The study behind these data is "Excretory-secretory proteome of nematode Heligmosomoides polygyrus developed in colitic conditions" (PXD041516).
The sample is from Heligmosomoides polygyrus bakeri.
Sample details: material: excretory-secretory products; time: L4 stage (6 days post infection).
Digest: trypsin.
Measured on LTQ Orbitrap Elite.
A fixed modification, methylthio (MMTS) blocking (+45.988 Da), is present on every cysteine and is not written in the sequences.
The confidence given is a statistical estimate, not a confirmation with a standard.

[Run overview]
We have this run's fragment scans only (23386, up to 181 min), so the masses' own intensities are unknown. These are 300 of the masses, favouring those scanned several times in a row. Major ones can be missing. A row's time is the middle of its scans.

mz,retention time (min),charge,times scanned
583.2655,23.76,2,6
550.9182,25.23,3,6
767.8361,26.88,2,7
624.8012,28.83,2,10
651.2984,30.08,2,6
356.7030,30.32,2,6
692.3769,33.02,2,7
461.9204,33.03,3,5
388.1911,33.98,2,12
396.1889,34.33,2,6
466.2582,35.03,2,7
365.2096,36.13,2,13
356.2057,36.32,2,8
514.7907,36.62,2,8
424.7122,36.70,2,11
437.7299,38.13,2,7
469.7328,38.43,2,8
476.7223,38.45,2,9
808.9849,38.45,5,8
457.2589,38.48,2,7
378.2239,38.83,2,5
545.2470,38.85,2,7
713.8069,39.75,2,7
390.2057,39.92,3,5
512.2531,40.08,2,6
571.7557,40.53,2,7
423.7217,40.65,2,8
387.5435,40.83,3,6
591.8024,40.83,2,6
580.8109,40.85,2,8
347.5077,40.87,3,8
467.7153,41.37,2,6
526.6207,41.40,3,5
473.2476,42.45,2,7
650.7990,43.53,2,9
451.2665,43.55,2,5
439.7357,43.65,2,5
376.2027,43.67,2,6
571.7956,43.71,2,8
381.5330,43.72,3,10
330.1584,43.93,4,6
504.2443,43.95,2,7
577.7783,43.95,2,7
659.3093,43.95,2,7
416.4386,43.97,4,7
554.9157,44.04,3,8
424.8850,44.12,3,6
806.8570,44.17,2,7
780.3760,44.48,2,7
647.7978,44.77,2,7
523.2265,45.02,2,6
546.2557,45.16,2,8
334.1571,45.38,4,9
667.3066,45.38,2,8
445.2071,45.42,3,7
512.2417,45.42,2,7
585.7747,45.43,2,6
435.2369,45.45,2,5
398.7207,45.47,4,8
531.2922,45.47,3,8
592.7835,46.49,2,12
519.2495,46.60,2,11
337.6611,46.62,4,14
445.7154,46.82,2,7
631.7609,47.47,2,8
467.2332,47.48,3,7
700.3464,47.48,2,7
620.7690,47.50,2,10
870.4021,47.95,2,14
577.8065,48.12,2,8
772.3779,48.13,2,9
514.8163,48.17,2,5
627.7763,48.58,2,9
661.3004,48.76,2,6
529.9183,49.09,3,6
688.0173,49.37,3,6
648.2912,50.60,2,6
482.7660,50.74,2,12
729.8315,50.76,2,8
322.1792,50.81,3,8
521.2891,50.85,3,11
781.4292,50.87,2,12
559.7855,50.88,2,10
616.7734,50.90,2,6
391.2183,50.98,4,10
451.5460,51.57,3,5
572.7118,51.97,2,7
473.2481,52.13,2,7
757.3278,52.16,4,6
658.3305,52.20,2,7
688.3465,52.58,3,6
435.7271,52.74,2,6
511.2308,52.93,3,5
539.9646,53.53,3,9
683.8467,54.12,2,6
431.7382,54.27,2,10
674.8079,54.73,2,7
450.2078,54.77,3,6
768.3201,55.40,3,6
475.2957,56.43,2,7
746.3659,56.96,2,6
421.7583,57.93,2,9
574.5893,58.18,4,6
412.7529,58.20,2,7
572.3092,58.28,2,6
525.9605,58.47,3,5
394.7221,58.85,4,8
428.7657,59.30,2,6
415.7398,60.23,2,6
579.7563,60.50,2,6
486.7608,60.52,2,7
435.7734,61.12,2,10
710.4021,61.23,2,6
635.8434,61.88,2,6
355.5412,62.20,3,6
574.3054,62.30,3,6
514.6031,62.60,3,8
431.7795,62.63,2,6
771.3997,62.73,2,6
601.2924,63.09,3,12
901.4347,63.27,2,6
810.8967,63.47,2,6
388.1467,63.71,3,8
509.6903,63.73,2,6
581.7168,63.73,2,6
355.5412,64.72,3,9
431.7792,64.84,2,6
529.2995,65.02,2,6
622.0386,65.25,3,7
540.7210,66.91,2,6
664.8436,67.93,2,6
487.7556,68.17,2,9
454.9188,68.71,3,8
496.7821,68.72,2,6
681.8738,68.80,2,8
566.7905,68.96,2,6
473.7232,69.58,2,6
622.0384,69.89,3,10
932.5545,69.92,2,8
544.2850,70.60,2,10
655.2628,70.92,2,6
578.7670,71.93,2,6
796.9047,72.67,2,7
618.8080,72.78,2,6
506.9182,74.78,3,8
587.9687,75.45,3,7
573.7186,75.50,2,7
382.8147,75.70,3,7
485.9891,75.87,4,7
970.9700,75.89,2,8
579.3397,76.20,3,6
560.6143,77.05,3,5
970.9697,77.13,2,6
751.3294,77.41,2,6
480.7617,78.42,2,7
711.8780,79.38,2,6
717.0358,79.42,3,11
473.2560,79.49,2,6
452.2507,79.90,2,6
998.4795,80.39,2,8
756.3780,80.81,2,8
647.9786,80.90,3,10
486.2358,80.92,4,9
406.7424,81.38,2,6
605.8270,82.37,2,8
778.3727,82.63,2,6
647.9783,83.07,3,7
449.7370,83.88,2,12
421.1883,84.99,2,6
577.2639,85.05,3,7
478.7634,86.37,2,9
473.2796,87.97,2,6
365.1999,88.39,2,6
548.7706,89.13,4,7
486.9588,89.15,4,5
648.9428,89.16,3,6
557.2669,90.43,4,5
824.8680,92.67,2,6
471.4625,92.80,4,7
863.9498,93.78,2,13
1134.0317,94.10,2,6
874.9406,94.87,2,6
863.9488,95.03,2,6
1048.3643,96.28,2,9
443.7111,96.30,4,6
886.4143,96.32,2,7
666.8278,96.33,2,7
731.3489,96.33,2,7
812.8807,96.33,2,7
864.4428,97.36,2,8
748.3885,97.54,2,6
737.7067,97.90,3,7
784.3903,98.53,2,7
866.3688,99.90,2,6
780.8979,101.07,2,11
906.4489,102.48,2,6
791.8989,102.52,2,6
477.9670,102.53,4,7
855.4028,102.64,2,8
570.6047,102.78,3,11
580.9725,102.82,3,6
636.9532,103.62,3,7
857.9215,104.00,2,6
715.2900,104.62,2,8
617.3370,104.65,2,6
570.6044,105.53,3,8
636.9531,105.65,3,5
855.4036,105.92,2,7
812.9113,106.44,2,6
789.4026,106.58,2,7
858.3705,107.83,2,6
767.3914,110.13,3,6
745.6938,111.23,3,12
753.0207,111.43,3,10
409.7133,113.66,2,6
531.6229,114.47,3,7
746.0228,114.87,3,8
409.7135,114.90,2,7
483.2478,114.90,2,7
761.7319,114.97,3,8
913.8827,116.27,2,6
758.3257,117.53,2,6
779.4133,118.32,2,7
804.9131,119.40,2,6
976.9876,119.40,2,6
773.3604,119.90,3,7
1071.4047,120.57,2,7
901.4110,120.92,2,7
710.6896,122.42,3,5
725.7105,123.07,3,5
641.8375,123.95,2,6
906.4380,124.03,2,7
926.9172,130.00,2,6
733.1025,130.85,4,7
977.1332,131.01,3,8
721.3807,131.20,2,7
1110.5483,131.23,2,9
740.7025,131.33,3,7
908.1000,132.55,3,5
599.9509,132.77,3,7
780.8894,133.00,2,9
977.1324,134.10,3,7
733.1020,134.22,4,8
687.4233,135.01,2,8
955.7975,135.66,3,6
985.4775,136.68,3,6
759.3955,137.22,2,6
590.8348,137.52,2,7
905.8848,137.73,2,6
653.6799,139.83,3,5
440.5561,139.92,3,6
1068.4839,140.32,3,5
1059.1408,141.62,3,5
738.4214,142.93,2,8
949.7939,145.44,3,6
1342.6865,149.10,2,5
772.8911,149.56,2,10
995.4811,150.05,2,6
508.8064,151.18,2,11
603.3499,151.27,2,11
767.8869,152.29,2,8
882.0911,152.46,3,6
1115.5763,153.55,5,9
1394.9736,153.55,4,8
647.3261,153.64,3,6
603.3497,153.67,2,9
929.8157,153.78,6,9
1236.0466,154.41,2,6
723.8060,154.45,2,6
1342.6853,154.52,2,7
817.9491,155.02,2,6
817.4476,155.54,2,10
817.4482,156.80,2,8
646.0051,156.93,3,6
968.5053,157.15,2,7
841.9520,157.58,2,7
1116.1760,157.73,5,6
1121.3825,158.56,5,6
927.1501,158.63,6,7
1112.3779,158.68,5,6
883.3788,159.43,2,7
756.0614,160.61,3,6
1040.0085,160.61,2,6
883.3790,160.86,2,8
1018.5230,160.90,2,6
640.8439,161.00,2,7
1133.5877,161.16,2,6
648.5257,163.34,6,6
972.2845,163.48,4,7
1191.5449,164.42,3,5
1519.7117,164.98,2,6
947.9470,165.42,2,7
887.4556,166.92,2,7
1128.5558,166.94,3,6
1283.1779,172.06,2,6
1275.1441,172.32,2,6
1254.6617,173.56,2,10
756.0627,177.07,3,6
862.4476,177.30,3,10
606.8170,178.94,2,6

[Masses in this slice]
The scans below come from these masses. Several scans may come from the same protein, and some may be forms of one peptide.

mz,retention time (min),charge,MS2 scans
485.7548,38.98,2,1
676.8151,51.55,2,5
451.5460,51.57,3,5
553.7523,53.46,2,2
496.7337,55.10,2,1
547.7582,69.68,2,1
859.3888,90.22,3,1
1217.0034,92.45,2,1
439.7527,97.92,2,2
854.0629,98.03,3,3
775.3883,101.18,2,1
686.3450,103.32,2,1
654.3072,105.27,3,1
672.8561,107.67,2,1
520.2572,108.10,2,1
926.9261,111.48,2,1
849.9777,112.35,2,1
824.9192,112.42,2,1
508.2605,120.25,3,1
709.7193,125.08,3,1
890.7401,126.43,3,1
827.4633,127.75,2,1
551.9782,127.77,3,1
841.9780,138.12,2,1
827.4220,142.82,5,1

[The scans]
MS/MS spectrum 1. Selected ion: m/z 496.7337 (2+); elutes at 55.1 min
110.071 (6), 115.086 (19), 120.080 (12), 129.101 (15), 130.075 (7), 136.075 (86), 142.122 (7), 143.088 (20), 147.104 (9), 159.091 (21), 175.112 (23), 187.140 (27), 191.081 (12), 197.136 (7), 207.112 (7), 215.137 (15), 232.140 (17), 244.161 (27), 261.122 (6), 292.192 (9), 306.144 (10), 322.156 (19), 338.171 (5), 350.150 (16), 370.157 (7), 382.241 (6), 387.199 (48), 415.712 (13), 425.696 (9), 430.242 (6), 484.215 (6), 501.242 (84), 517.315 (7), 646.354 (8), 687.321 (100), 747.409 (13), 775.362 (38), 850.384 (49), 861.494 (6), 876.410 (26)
Peak labels: 387.199 = y3 +PDR | 501.242 = y4 +N | 687.321 = y5 +W | 850.384 = y6 +Y | 425.696 = y6++ | 306.144 = b3 +AAY | 484.215 = y4-NH3 | 115.086 = a2 | 322.156 = internal-YW-CO | 350.150 = internal-YW | 136.075 = immonium Y | 159.091 = immonium W
Proposed peptide: AAYWNPDR (confidence 98%)

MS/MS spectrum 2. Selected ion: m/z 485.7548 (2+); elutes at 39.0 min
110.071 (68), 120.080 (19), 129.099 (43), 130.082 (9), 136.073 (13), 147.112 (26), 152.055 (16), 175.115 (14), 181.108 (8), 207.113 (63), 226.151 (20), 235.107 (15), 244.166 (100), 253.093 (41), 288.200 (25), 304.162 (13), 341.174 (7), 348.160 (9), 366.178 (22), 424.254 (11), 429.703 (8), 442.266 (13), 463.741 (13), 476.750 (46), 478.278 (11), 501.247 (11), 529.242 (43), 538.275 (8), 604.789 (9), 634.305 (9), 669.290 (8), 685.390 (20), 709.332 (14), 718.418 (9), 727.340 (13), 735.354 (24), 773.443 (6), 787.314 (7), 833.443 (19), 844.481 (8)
Peak labels: 147.112 = y1 +K | 244.166 = y2 +P | 442.266 = y4 +PT | 718.418 = y6 +LY | 833.443 = y7 +D | 253.093 = b2 +HD | 366.178 = b3 +L | 529.242 = b4 +Y | 727.340 = b6 +PT | 424.254 = y4-H2O | 709.332 = b6-H2O | 501.247 = a4 | 476.750 = precursor-H2O++ | 110.071 = immonium H
Proposed peptide: HDLYPTPK (confidence 99%)

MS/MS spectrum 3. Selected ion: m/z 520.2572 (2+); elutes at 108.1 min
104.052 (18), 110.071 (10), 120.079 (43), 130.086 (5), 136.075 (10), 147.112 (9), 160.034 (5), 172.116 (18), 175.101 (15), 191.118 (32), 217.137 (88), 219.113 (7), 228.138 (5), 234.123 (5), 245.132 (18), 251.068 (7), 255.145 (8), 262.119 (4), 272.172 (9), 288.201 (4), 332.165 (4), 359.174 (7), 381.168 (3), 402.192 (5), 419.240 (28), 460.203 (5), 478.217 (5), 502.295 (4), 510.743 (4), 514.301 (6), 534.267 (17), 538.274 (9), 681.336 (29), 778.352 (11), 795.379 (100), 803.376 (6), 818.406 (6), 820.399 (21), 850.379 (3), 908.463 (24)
Peak labels: 272.172 = y2 +PR | 419.240 = y3 +F | 534.267 = y4 +D | 681.336 = y5 +F | 795.379 = y6 +N | 908.463 = y7 +L | 245.132 = b2 +ML | 359.174 = b3 +N | 255.145 = y2-NH3 | 332.165 = y5-H2O++ | 778.352 = y6-NH3 | 217.137 = a2 | 234.123 = internal-NF-CO | 262.119 = internal-NF | 104.052 = immonium M | 120.079 = immonium F
Proposed peptide: MLNFDFPR (confidence 98%)

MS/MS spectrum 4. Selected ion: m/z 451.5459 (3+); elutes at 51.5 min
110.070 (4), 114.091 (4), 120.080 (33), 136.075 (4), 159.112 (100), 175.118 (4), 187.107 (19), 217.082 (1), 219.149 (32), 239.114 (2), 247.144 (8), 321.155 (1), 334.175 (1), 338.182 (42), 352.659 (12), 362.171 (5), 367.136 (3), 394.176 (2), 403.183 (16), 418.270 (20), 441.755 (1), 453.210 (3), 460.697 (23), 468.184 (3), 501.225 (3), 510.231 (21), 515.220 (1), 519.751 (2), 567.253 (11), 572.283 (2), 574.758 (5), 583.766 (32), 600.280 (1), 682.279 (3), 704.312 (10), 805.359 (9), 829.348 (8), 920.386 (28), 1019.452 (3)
Peak labels: 175.118 = y1 +R | 338.182 = y2 +Y | 453.210 = y3 +D | 567.253 = y4 +N | 704.312 = y5 +H | 352.659 = y5++ | 805.359 = y6 +T | 403.183 = y6++ | 920.386 = y7 +D | 460.697 = y7++ | 1019.452 = y8 +V | 510.231 = y8++ | 583.766 = y9++ +F | 187.107 = b2 +SV | 334.175 = b3 +F | 321.155 = y2-NH3 | 394.176 = y6-H2O++ | 501.225 = y8-H2O++ | 574.758 = y9-H2O++ | 159.112 = a2 | 217.082 = internal-DT | 219.149 = internal-VF-CO | 239.114 = internal-TH | 247.144 = internal-VF | 362.171 = internal-FVD | 367.136 = internal-HND | 468.184 = internal-DTHN | 110.070 = immonium H | 120.080 = immonium F | 136.075 = immonium Y
Proposed peptide: SVFVDTHNDYR (confidence 99%)

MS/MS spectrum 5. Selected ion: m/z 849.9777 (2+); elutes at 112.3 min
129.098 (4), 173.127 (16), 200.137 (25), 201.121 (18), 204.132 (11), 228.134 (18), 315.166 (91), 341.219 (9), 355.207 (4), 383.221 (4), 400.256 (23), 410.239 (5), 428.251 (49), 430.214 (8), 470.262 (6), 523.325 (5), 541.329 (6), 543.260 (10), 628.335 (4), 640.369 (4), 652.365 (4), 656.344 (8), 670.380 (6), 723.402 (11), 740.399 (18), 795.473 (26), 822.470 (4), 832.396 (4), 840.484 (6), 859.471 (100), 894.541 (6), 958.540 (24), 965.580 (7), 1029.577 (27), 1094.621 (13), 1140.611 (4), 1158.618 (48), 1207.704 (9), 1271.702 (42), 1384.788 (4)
Peak labels: 204.132 = y2 +GK | 859.471 = y8 | 958.540 = y9 +V | 1029.577 = y10 +A | 1158.618 = y11 +E | 1271.702 = y12 +I | 1384.788 = y13 +I | 201.121 = b2 +TV | 315.166 = b3 +N | 428.251 = b4 +I | 541.329 = b5 +I | 670.380 = b6 +E | 840.484 = b8 +AV | 795.473 = y8-CH4SO | 894.541 = y9-CH4SO | 965.580 = y10-CH4SO | 1094.621 = y11-CH4SO | 1140.611 = y11-H2O | 1207.704 = y12-CH4SO | 410.239 = b4-H2O | 523.325 = b5-H2O | 652.365 = b6-H2O | 723.402 = b7-H2O | 822.470 = b8-H2O | 173.127 = a2 | 400.256 = a4 | 200.137 = internal-NI-CO | 228.134 = internal-NI | 341.219 = internal-NII | 470.262 = internal-NIIE | 543.260 = internal-PNM[Oxidation]AL | 656.344 = internal-PNM[Oxidation]ALL
Proposed peptide: TVNIIEAVPNM[Oxidation]ALLGK (confidence 99%)

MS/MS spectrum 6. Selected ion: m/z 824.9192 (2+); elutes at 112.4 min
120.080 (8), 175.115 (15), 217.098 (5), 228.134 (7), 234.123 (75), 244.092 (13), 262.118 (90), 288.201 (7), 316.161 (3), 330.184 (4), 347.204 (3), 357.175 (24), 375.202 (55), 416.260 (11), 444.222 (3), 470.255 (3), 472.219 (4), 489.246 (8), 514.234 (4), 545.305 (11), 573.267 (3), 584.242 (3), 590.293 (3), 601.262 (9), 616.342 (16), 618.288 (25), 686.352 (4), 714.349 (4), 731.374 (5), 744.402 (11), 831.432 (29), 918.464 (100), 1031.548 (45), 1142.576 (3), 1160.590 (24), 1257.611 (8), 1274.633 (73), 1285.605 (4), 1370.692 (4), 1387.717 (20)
Peak labels: 288.201 = y2 +IR | 416.260 = y3 +Q | 545.305 = y4 +E | 616.342 = y5 +A | 744.402 = y6 +Q | 831.432 = y7 +S | 918.464 = y8 +S | 1031.548 = y9 +I | 1160.590 = y10 +E | 1274.633 = y11 +N | 1387.717 = y12 +I | 262.118 = b2 +NF | 375.202 = b3 +I | 489.246 = b4 +N | 618.288 = b5 +E | 731.374 = b6 +I | 1142.576 = y10-H2O | 1257.611 = y11-NH3 | 1370.692 = y12-NH3 | 472.219 = b4-NH3 | 601.262 = b5-NH3 | 714.349 = b6-NH3 | 234.123 = a2 | 347.204 = a3 | 590.293 = a5 | 228.134 = internal-IN | 244.092 = internal-NE | 357.175 = internal-INE | 120.080 = immonium F
Proposed peptide: NFINEISSQAEQIR (confidence 99%)

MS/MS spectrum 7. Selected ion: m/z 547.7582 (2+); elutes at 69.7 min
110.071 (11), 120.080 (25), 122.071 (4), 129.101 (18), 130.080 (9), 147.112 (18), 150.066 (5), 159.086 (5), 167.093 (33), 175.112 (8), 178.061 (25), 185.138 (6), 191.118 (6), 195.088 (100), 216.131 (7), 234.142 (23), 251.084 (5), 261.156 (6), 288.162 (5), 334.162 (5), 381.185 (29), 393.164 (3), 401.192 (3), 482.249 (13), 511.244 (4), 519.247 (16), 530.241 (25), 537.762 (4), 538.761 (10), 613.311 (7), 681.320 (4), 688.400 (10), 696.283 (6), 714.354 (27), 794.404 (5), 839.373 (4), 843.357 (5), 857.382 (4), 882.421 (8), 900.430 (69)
Peak labels: 147.112 = y1 +K | 234.142 = y2 +S | 714.354 = y6 | 900.430 = y7 +W | 519.247 = y8++ +H | 195.088 = b2 +GH | 129.101 = y1-H2O | 216.131 = y2-H2O | 882.421 = y7-H2O | 696.283 = b6-H2O | 843.357 = b7-H2O | 167.093 = a2 | 110.071 = immonium H | 120.080 = immonium F
Proposed peptide: GHWTMTFSK (confidence 99%)

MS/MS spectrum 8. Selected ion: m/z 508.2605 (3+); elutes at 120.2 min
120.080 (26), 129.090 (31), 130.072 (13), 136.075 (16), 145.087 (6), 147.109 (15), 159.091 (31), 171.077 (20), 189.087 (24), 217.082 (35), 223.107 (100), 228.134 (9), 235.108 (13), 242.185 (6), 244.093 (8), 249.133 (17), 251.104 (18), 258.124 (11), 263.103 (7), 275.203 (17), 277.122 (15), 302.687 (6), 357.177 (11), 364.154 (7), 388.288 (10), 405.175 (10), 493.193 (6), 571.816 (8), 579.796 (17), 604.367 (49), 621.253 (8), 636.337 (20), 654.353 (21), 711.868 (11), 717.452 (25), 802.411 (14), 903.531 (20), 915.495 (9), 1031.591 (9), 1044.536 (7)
Peak labels: 802.411 = y6 | 915.495 = y7 +L | 1044.536 = y8 +E | 579.796 = y9++ +N | 636.337 = y10++ +L | 251.104 = b2 +SY | 223.107 = a2 | 357.177 = internal-LNE | 120.080 = immonium F | 136.075 = immonium Y
Proposed peptide: SYLNELFHLEEK as its M+1 isotope (confidence 85%)

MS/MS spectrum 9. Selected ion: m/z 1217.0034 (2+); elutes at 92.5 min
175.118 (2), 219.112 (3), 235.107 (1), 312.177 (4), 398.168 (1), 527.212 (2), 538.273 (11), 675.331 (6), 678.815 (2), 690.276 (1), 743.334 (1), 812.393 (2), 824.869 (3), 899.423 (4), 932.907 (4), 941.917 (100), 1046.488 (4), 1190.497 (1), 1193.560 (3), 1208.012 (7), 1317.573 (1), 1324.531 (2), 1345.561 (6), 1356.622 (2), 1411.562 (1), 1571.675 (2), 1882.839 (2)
Peak labels: none made
Proposed peptide: unidentified

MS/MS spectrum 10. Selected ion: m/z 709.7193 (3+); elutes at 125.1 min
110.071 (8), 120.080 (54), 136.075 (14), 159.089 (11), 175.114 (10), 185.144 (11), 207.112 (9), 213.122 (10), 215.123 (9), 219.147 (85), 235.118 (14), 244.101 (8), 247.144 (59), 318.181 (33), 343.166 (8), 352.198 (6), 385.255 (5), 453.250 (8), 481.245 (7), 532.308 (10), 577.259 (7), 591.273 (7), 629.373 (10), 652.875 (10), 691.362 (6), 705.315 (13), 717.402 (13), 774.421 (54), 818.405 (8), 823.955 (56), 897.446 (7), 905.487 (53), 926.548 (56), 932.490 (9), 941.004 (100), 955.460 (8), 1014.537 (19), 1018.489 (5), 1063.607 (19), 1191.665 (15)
Peak labels: 385.255 = y3 +PIR | 629.373 = y5 +PF | 926.548 = y8 +PLS | 1063.607 = y9 +H | 532.308 = y9++ | 1191.665 = y10 +Q | 652.875 = y11++ +I | 717.402 = y12++ +E | 774.421 = y13++ +N | 823.955 = y14++ +V | 905.487 = y15++ +Y | 941.004 = y16++ +A | 1014.537 = y17++ +F | 247.144 = b2 +VF | 318.181 = b3 +A | 481.245 = b4 +Y | 932.490 = y16-NH3++ | 219.147 = a2 | 453.250 = a4 | 235.118 = internal-HP | 110.071 = immonium H | 120.080 = immonium F | 136.075 = immonium Y
Proposed peptide: VFAYVNEIQHPLSPFPIR (confidence 99%)

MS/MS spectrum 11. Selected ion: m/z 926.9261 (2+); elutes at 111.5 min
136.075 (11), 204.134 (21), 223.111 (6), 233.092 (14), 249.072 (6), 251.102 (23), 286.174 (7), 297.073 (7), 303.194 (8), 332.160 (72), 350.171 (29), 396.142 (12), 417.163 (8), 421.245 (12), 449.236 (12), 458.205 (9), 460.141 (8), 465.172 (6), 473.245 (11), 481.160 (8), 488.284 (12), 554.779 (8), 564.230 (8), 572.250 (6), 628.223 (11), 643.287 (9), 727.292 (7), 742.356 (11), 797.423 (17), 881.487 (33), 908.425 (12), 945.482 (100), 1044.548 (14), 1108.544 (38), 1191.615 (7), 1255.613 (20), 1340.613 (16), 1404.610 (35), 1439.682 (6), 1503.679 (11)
Peak labels: 204.134 = y2 +GK | 488.284 = y5 +NAV | 945.482 = y9 | 473.245 = y9++ | 1108.544 = y10 +Y | 554.779 = y10++ | 1255.613 = y11 +F | 1404.610 = y12 +C | 1503.679 = y13 +V | 251.102 = b2 +YS | 350.171 = b3 +V | 449.236 = b4 +V | 286.174 = y3-NH3 | 881.487 = y9-CH4SO | 1044.548 = y10-CH4SO | 1191.615 = y11-CH4SO | 1340.613 = y12-CH4SO | 1439.682 = y13-CH4SO | 233.092 = b2-H2O | 332.160 = b3-H2O | 727.292 = b6-H2O | 223.111 = a2 | 421.245 = a4 | 249.072 = internal-VC | 297.073 = internal-CF | 396.142 = internal-VCF | 458.205 = internal-PNM[Oxidation]V | 572.250 = internal-PNM[Oxidation]VN | 643.287 = internal-PNM[Oxidation]VNA | 136.075 = immonium Y
Proposed peptide: YSVVCFYPNM[Oxidation]VNAVGK (confidence 99%)

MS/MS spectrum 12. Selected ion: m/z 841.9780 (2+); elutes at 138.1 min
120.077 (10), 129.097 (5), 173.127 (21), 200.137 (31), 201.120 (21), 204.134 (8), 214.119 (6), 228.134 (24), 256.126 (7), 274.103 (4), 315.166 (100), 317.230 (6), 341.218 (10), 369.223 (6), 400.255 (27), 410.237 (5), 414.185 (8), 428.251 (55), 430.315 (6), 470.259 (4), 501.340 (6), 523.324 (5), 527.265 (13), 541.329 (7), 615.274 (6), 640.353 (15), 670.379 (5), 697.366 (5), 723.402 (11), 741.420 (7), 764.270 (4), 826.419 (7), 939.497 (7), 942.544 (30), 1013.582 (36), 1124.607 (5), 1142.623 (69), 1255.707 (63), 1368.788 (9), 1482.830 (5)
Relative to scan 5, this peptide measures about 16.00 Da lighter. Recurring here: that scan's b3, b4, b5, b6 and y2. Shifted by that mass: that scan's y9 to 942.544, y10 to 1013.582, y11 to 1142.623, y12 to 1255.707, y13 to 1368.788.
Peak labels: 204.134 = y2 +GK | 501.340 = y5 +ALL | 942.544 = y9 | 1013.582 = y10 +A | 1142.623 = y11 +E | 1255.707 = y12 +I | 1368.788 = y13 +I | 1482.830 = y14 +N | 315.166 = b3 +TVN | 428.251 = b4 +I | 541.329 = b5 +I | 670.379 = b6 +E | 741.420 = b7 +A | 1124.607 = y11-H2O | 410.237 = b4-H2O | 523.324 = b5-H2O | 723.402 = b7-H2O | 173.127 = a2 | 400.255 = a4 | 200.137 = internal-NI-CO | 214.119 = internal-VN | 228.134 = internal-NI | 341.218 = internal-NII | 470.259 = internal-NIIE | 527.265 = internal-PNMAL | 640.353 = internal-PNMALL
Proposed peptide: TVNIIEAVPNMALLGK (confidence 99%)

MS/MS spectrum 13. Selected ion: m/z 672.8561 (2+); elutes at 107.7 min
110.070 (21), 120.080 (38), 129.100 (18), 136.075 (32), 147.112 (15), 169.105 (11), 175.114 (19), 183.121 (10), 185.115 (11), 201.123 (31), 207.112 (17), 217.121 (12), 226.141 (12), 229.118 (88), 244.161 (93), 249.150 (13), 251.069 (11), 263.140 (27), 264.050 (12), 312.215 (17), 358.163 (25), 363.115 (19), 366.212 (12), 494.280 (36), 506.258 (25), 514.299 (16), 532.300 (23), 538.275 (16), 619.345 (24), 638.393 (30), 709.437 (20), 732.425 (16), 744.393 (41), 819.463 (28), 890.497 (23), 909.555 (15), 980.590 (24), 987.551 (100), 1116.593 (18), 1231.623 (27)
Peak labels: 147.112 = y1 +K | 244.161 = y2 +P | 506.258 = y4 +FD | 619.345 = y5 +I | 732.425 = y6 +L | 819.463 = y7 +S | 890.497 = y8 +A | 987.551 = y9 +P | 494.280 = y9++ | 1116.593 = y10 +E | 1231.623 = y11 +D | 229.118 = b2 +ID | 358.163 = b3 +E | 201.123 = a2 | 120.080 = immonium F
Proposed peptide: IDEPASLIFDPK (confidence 99%)

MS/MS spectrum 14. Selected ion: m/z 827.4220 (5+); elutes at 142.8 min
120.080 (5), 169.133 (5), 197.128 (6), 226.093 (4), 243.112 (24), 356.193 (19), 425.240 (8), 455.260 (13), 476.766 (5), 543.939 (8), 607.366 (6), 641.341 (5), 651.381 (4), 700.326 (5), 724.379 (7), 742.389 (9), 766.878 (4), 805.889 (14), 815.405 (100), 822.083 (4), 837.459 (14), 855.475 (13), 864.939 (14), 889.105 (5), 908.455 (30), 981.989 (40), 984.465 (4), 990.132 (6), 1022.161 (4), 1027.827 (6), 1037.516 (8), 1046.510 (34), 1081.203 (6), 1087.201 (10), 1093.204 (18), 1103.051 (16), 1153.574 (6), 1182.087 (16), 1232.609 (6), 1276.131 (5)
Peak labels: 607.366 = y5 | 766.878 = y13++ | 815.405 = y14++ +P | 543.939 = y14+++ | 864.939 = y15++ +V | 908.455 = y16++ +S | 981.989 = y17++ +F | 1046.510 = y18++ +E | 1103.051 = y19++ +L | 1182.087 = y21++ +GT | 1232.609 = y22++ +T | 822.083 = y22+++ | 1276.131 = y23++ +S | 889.105 = y24+++ +N | 990.132 = y27+++ +DST | 1027.827 = y28+++ +I | 1093.204 = y30+++ +PV | 243.112 = b2 +NQ | 356.193 = b3 +I | 455.260 = b4 +V | 641.341 = b5 +W | 742.389 = b6 +T | 855.475 = b7 +L | 1037.516 = y18-H2O++ | 724.379 = b6-H2O | 837.459 = b7-H2O | 169.133 = internal-PV-CO | 197.128 = internal-PV | 425.240 = internal-PVID | 120.080 = immonium F
Proposed peptide: NQIVWTLPVIDSTNSTGTLEFSVPNGHADHFFPVHVR as its M+1 isotope (confidence 95%)

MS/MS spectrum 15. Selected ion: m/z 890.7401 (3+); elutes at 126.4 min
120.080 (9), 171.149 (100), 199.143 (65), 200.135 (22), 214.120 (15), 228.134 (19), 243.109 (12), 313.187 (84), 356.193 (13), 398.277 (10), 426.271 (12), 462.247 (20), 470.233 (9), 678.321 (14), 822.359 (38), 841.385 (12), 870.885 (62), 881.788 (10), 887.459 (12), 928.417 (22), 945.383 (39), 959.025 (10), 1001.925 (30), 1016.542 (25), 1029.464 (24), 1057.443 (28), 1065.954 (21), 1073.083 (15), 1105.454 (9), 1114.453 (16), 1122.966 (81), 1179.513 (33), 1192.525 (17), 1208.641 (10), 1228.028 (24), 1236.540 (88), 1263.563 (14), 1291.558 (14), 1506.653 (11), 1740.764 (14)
Peak labels: 462.247 = y3 +WTR | 678.321 = y5 +TD | 841.385 = y6 +Y | 928.417 = y7 +S | 1029.464 = y8 +T | 1192.525 = y9 +Y | 1263.563 = y10 +A | 1506.653 = y12 +NE | 822.359 = y13++ +H | 1740.764 = y14 +P | 870.885 = y14++ | 945.383 = y15++ +C | 1001.925 = y16++ +L | 1065.954 = y17++ +Q | 1122.966 = y18++ +N | 1179.513 = y19++ +L | 1236.540 = y20++ +N | 199.143 = b2 +VV | 313.187 = b3 +N | 426.271 = b4 +L | 1057.443 = y17-NH3++ | 1114.453 = y18-NH3++ | 1228.028 = y20-NH3++ | 171.149 = a2 | 398.277 = a4 | 214.120 = internal-VN | 228.134 = internal-NL | 243.109 = internal-NQ | 356.193 = internal-LNQ | 470.233 = internal-NLNQ
Proposed peptide: VVNLNQLCPHNEAYTSYTDWTR (confidence 99%)

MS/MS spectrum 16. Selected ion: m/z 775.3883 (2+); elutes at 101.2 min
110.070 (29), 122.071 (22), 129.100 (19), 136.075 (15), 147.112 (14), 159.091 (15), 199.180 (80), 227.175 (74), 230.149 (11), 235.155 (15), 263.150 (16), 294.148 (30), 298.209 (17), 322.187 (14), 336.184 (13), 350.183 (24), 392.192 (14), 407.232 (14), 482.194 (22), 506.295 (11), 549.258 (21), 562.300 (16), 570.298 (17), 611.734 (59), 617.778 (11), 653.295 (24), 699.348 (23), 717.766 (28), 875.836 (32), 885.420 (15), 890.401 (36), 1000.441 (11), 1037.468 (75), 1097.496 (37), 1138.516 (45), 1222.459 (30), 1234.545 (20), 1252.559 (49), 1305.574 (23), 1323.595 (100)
Peak labels: none made
Proposed peptide: no reliable match

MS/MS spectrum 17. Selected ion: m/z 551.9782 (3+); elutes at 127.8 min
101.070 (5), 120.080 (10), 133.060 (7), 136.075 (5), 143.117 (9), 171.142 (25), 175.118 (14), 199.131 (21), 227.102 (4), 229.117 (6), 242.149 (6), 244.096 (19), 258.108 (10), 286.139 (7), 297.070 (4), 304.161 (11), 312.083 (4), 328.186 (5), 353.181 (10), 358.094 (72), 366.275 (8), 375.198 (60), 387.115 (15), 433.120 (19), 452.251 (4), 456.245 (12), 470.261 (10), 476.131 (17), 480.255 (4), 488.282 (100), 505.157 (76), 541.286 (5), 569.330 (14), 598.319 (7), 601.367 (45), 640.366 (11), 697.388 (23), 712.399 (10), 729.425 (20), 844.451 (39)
Peak labels: 175.118 = y1 +R | 304.161 = y2 +E | 375.198 = y3 +A | 488.282 = y4 +L | 601.367 = y5 +L | 729.425 = y6 +Q | 844.451 = y7 +D | 328.186 = b3 +VVE | 456.245 = b4 +Q | 569.330 = b5 +L | 640.366 = b6 +A | 697.388 = b7 +G | 712.399 = y6-NH3 | 470.261 = y8-H2O++ | 229.117 = internal-VE | 242.149 = internal-QL | 258.108 = internal-EQ | 286.139 = internal-GID | 101.070 = immonium Q
Proposed peptide: VVEQLAGIDQLLAER (confidence 99%)

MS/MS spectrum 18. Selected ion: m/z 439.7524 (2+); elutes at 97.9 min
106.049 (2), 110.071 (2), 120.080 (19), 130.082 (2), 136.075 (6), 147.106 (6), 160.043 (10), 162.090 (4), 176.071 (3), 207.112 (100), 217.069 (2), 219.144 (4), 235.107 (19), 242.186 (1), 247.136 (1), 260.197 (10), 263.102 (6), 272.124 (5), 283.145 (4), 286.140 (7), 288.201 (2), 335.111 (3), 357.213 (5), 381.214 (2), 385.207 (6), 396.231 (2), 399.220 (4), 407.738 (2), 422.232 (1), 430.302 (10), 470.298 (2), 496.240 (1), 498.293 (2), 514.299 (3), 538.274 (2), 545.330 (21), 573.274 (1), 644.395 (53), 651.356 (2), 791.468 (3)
Peak labels: 260.197 = y2 +LK | 430.302 = y4 +GL | 545.330 = y5 +D | 644.395 = y6 +V | 791.468 = y7 +F | 396.231 = y7++ | 235.107 = b2 +SF | 242.186 = y2-H2O | 207.112 = a2 | 272.124 = internal-VDG | 286.140 = internal-DGL | 385.207 = internal-VDGL | 399.220 = internal-DGLL | 120.080 = immonium F
Proposed peptide: SFVDGLLK (confidence 99%)

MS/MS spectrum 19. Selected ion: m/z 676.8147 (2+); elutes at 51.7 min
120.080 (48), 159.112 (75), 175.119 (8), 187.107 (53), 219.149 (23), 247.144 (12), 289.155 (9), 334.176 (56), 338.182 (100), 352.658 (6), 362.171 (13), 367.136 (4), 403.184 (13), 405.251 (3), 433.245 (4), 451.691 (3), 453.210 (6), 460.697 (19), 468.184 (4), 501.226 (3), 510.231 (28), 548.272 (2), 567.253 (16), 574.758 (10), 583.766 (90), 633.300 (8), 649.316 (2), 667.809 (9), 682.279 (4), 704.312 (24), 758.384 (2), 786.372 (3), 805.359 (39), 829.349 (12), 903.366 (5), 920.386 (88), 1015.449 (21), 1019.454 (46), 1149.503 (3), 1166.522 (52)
The same neutral mass as scan 4, in a different charge state and at about the same time. Shared peaks include scan 4's y5++, y6, y6++, y7, y7++, y8, y8++ and y9++.
Peak labels: 175.119 = y1 +R | 338.182 = y2 +Y | 453.210 = y3 +D | 567.253 = y4 +N | 704.312 = y5 +H | 352.658 = y5++ | 805.359 = y6 +T | 403.184 = y6++ | 920.386 = y7 +D | 460.697 = y7++ | 1019.454 = y8 +V | 510.231 = y8++ | 1166.522 = y9 +F | 583.766 = y9++ | 633.300 = y10++ +V | 187.107 = b2 +SV | 334.176 = b3 +F | 433.245 = b4 +V | 548.272 = b5 +D | 649.316 = b6 +T | 786.372 = b7 +H | 1015.449 = b9 +ND | 903.366 = y7-NH3 | 451.691 = y7-H2O++ | 501.226 = y8-H2O++ | 1149.503 = y9-NH3 | 574.758 = y9-H2O++ | 159.112 = a2 | 405.251 = a4 | 758.384 = a7 | 667.809 = precursor-H2O++ | 219.149 = internal-VF-CO | 247.144 = internal-VF | 362.171 = internal-FVD | 367.136 = internal-HND | 468.184 = internal-DTHN | 120.080 = immonium F
Proposed peptide: SVFVDTHNDYR (confidence 99%)

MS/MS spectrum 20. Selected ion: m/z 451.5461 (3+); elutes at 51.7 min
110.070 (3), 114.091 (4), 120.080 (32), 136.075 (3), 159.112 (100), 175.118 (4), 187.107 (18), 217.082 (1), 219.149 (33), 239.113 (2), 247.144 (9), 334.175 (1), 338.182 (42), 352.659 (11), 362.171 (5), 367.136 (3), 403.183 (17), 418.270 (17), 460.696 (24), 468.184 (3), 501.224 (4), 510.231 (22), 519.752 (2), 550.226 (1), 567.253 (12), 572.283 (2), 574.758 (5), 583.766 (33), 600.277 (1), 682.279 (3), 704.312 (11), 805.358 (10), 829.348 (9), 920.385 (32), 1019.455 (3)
Same precursor as scan 4 and at about the same time. Recurring here: scan 4's y5++, y6, y6++, y7, y7++, y8, y8++ and y9++.
Peak labels: 175.118 = y1 +R | 338.182 = y2 +Y | 567.253 = y4 +ND | 704.312 = y5 +H | 352.659 = y5++ | 805.358 = y6 +T | 403.183 = y6++ | 920.385 = y7 +D | 460.696 = y7++ | 1019.455 = y8 +V | 510.231 = y8++ | 583.766 = y9++ +F | 187.107 = b2 +SV | 334.175 = b3 +F | 550.226 = y4-NH3 | 501.224 = y8-H2O++ | 574.758 = y9-H2O++ | 159.112 = a2 | 217.082 = internal-DT | 219.149 = internal-VF-CO | 239.113 = internal-TH | 247.144 = internal-VF | 362.171 = internal-FVD | 367.136 = internal-HND | 468.184 = internal-DTHN | 110.070 = immonium H | 120.080 = immonium F | 136.075 = immonium Y
Proposed peptide: SVFVDTHNDYR (confidence 99%)

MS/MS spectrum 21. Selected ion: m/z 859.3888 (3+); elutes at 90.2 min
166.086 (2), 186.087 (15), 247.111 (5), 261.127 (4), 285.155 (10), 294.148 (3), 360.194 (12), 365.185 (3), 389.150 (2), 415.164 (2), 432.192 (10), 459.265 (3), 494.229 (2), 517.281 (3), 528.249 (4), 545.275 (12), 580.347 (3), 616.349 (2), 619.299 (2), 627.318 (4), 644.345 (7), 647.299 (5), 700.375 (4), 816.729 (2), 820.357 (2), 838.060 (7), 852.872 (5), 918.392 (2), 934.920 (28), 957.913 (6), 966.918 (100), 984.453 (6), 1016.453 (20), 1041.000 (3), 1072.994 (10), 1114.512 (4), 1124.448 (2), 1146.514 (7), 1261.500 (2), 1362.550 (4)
Peak labels: 294.148 = y2 +M[Oxidation]K | 365.185 = y3 +A | 494.229 = y4 +E | 1124.448 = y10 | 1261.500 = y11 +H | 1362.550 = y12 +T | 852.872 = y16++ | 918.392 = y17++ +M | 966.918 = y18++ +P | 1016.453 = y19++ +V | 1072.994 = y20++ +L | 1146.514 = y21++ +M[Oxidation] | 186.087 = b2 +AN | 285.155 = b3 +V | 432.192 = b4 +M[Oxidation] | 545.275 = b5 +L | 644.345 = b6 +V | 934.920 = y18-CH4SO++ | 957.913 = y18-H2O++ | 984.453 = y19-CH4SO++ | 1041.000 = y20-CH4SO++ | 1114.512 = y21-CH4SO++ | 415.164 = b4-NH3 | 528.249 = b5-NH3 | 580.347 = b6-CH4SO | 627.318 = b6-NH3 | 517.281 = a5 | 616.349 = a6 | 838.060 = precursor-CH4SO+++ | 247.111 = internal-VM[Oxidation] | 261.127 = internal-M[Oxidation]L | 360.194 = internal-VM[Oxidation]L | 459.265 = internal-VM[Oxidation]LV
Proposed peptide: ANVM[Oxidation]LVPMGATITHDDEAAEEAM[Oxidation]K (confidence 90%)

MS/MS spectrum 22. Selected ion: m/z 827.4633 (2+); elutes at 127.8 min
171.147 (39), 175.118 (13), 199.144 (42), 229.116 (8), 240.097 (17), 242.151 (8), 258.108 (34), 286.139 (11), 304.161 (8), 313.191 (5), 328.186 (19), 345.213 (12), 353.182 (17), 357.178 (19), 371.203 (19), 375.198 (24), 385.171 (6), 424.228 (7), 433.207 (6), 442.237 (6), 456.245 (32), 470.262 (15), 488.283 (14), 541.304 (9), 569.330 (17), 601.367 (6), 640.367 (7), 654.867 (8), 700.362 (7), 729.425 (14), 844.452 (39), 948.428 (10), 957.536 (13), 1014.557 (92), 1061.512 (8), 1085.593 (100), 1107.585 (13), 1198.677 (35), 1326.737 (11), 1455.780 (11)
Same neutral mass as scan 17, in a different charge state and at about the same time. Recurring here: scan 17's b6, y1, y2, y3, y4, y5, y6 and y7.
Peak labels: 175.118 = y1 +R | 304.161 = y2 +E | 375.198 = y3 +A | 488.283 = y4 +L | 601.367 = y5 +L | 729.425 = y6 +Q | 844.452 = y7 +D | 957.536 = y8 +I | 1014.557 = y9 +G | 1085.593 = y10 +A | 1198.677 = y11 +L | 1326.737 = y12 +Q | 1455.780 = y13 +E | 199.144 = b2 +VV | 328.186 = b3 +E | 456.245 = b4 +Q | 569.330 = b5 +L | 640.367 = b6 +A | 470.262 = y8-H2O++ | 654.867 = y12-H2O++ | 171.147 = a2 | 240.097 = internal-EQ-H2O | 242.151 = internal-QL | 258.108 = internal-EQ | 286.139 = internal-GID | 357.178 = internal-VEQ
Proposed peptide: VVEQLAGIDQLLAER (confidence 99%)

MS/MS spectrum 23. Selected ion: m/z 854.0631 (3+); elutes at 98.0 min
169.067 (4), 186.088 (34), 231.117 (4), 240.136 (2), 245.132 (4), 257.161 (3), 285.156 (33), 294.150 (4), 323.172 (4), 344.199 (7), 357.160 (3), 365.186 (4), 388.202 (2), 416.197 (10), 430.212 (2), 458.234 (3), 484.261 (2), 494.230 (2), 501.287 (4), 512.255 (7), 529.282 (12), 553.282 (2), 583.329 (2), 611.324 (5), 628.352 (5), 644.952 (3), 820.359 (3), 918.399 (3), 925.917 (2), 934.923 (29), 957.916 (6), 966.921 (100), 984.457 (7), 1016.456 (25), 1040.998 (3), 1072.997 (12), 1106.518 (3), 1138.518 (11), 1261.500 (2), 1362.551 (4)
Relative to scan 21, the neutral mass is about 15.98 Da lighter. Recurring here: scan 21's y3, y4, y11, y12, y17++, y18++, y19++ and y20++. Moved by the same mass, divided by the ion's charge: scan 21's y21++ to 1138.518.
Peak labels: 294.150 = y2 +M[Oxidation]K | 365.186 = y3 +A | 494.230 = y4 +E | 1261.500 = y11 | 1362.551 = y12 +T | 918.399 = y17++ | 966.921 = y18++ +P | 1016.456 = y19++ +V | 1072.997 = y20++ +L | 1138.518 = y21++ +M | 186.088 = b2 +AN | 285.156 = b3 +V | 416.197 = b4 +M | 529.282 = b5 +L | 628.352 = b6 +V | 934.923 = y18-CH4SO++ | 957.916 = y18-H2O++ | 984.457 = y19-CH4SO++ | 1040.998 = y20-CH4SO++ | 1106.518 = y21-CH4SO++ | 512.255 = b5-NH3 | 611.324 = b6-NH3 | 257.161 = a3 | 388.202 = a4 | 501.287 = a5 | 231.117 = internal-VM | 245.132 = internal-ML | 344.199 = internal-VML | 357.160 = internal-PMGA
Proposed peptide: ANVMLVPMGATITHDDEAAEEAM[Oxidation]K (confidence 90%)

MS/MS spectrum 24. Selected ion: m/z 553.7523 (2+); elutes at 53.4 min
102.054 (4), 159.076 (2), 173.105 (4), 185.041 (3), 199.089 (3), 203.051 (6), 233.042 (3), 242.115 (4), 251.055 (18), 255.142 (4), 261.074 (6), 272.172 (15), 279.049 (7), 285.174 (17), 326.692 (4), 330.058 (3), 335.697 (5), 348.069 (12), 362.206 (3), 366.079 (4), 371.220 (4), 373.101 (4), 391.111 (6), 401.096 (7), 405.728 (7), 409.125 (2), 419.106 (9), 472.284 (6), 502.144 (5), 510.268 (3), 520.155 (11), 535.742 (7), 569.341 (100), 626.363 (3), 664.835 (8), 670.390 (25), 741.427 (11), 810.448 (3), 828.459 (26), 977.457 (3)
Peak labels: 272.172 = y2 +PR | 472.284 = y4 +TV | 569.341 = y5 +P | 285.174 = y5++ | 670.390 = y6 +T | 335.697 = y6++ | 741.427 = y7 +A | 371.220 = y7++ | 828.459 = y8 +S | 977.457 = y9 +C | 279.049 = b2 +EC | 366.079 = b3 +S | 255.142 = y2-NH3 | 326.692 = y6-H2O++ | 810.448 = y8-H2O | 405.728 = y8-H2O++ | 348.069 = b3-H2O | 419.106 = b4-H2O | 520.155 = b5-H2O | 102.054 = a1 | 251.055 = a2 | 159.076 = internal-SA
Proposed peptide: ECSATPTVPR (confidence 99%)

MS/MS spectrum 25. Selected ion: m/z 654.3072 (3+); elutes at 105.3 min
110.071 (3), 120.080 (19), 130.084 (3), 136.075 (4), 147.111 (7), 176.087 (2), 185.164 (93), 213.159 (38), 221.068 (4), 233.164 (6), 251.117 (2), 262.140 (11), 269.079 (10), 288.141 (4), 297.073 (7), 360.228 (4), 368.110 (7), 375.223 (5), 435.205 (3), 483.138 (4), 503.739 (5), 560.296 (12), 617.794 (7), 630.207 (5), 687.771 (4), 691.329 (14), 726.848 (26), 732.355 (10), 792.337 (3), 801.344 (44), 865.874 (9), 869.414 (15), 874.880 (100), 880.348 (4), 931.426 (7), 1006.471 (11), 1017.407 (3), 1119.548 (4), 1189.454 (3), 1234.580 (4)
Peak labels: 147.111 = y1 +K | 262.140 = y2 +D | 375.223 = y3 +L | 560.296 = y5 +GQ | 732.355 = y7 +GD | 869.414 = y8 +H | 435.205 = y8++ | 1006.471 = y9 +H | 503.739 = y9++ | 1119.548 = y10 +I | 1234.580 = y11 +D | 617.794 = y11++ | 691.329 = y12++ +F | 726.848 = y13++ +A | 801.344 = y14++ +C | 874.880 = y15++ +F | 931.426 = y16++ +I | 213.159 = b2 +VI | 360.228 = b3 +F | 130.084 = y1-NH3 | 792.337 = y14-H2O++ | 865.874 = y15-H2O++ | 185.164 = a2 | 269.079 = internal-FC-CO | 297.073 = internal-FC | 368.110 = internal-FCA | 483.138 = internal-CAFD | 110.071 = immonium H | 120.080 = immonium F
Proposed peptide: VIFCAFDIHHGDGQLDK (confidence 99%)

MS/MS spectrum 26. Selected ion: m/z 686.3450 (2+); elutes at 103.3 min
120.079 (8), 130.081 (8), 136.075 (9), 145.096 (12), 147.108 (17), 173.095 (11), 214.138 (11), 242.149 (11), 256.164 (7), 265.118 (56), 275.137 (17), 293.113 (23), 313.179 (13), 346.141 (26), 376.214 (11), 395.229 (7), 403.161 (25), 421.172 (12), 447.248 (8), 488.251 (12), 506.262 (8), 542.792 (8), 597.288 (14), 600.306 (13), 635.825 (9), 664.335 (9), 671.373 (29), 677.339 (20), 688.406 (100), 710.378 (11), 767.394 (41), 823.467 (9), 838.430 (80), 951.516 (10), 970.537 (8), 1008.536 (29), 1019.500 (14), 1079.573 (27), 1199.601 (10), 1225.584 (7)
Peak labels: 395.229 = y3 +FTK | 597.288 = y5 +SD | 710.378 = y6 +L | 767.394 = y7 +G | 838.430 = y8 +A | 951.516 = y9 +I | 1008.536 = y10 +G | 1079.573 = y11 +A | 293.113 = b2 +EY | 421.172 = b4 +AG | 1225.584 = b12 | 346.141 = b3-H2O | 403.161 = b4-H2O | 265.118 = a2 | 677.339 = precursor-H2O++ | 242.149 = internal-AGI | 120.079 = immonium F | 136.075 = immonium Y
Proposed peptide: EYAGIAGLSDFTK (confidence 99%)

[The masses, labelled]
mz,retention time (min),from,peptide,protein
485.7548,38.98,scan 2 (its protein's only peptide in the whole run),HDLYPTPK,Pept_C1 domain-containing protein (A0A8L8KQY9) (rests on one peptide)
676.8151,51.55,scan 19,SVFVDTHNDYR,Venom allergen/ancylostoma secreted protein-like 7 isoform 1 (G4XWX4)
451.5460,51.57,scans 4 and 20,SVFVDTHNDYR,Venom allergen/ancylostoma secreted protein-like 7 isoform 1 (G4XWX4)
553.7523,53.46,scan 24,ECSATPTVPR,Venom allergen/ancylostoma secreted protein-like 7 isoform 1 (G4XWX4)
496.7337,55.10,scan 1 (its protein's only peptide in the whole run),AAYWNPDR,Ubiquitin-like domain-containing protein (A0A183FLX5) (rests on one peptide)
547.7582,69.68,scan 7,GHWTMTFSK,ML domain-containing protein (A0A183GF33)
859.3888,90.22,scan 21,ANVM[Oxidation]LVPMGATITHDDEAAEEAM[Oxidation]K,Venom allergen/ancylostoma secreted protein-like 7 isoform 1 (G4XWX4)
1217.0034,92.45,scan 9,unknown,-
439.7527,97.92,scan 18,SFVDGLLK,Glutaredoxin-1 (A0A183FDZ2)
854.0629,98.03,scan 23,ANVMLVPMGATITHDDEAAEEAM[Oxidation]K,Venom allergen/ancylostoma secreted protein-like 7 isoform 1 (G4XWX4)
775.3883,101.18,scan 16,unknown,-
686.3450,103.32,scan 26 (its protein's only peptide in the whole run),EYAGIAGLSDFTK,"Aspartate aminotransferase, mitochondrial (A0A183GUX6) (rests on one peptide)"
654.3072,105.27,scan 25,VIFCAFDIHHGDGQLDK,lys-1
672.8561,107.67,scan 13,IDEPASLIFDPK,Filamin/ABP280 repeat protein (A0A3P8AJQ7)
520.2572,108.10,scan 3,MLNFDFPR,Chloride intracellular channel exc-4 (A0A183FQR7)
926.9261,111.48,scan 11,YSVVCFYPNM[Oxidation]VNAVGK,Venom allergen/ancylostoma secreted protein-like 7 isoform 1 (G4XWX4)
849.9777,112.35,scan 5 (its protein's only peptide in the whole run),TVNIIEAVPNM[Oxidation]ALLGK,tRNA-synt_2b domain-containing protein (A0A183GSN4) (rests on one peptide)
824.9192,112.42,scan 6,NFINEISSQAEQIR,ML domain-containing protein (A0A183GF33)
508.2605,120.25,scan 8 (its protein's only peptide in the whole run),SYLNELFHLEEK as its M+1 isotope,Lysosomal Pro-X carboxypeptidase (A0A3P7WN17) (rests on one peptide)
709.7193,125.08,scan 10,VFAYVNEIQHPLSPFPIR,Filamin/ABP280 repeat protein (A0A3P8AJQ7)
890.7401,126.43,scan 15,VVNLNQLCPHNEAYTSYTDWTR,Venom allergen/ancylostoma secreted protein-like 7 isoform 1 (G4XWX4)
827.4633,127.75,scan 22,VVEQLAGIDQLLAER,Chloride intracellular channel exc-4 (A0A183FQR7)
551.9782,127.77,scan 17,VVEQLAGIDQLLAER,Chloride intracellular channel exc-4 (A0A183FQR7)
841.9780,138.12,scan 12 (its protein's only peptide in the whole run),TVNIIEAVPNMALLGK,tRNA-synt_2b domain-containing protein (A0A183GSN4) (rests on one peptide)
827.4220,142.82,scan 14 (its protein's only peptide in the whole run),NQIVWTLPVIDSTNSTGTLEFSVPNGHADHFFPVHVR as its M+1 isotope,Coatomer subunit delta (A0A183GIG7) (rests on one peptide)

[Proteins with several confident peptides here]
- Scans 3, 17 and 22: 2 peptides of Chloride intracellular channel exc-4 (A0A183FQR7). These scans cover residues 127-141 and 172-179 of its 250 residues.
- Scans 4, 11, 15, 19, 20, 21, 23 and 24: 5 peptides of Venom allergen/ancylostoma secreted protein-like 7 isoform 1 (G4XWX4). These scans cover residues 21-53, 94-103, 107-130 and 181-196 of its 235 residues.
- Scans 6 and 7: 2 peptides of ML domain-containing protein (HPBE_LOCUS20983, A0A183GF33). These scans cover residues 177-185 and 249-262 of its 266 residues.
- Scans 10 and 13: 2 peptides of Filamin/ABP280 repeat protein (HPBE_LOCUS4194, A0A3P8AJQ7). These scans cover residues 168-185 and 1207-1218 of its 1743 residues.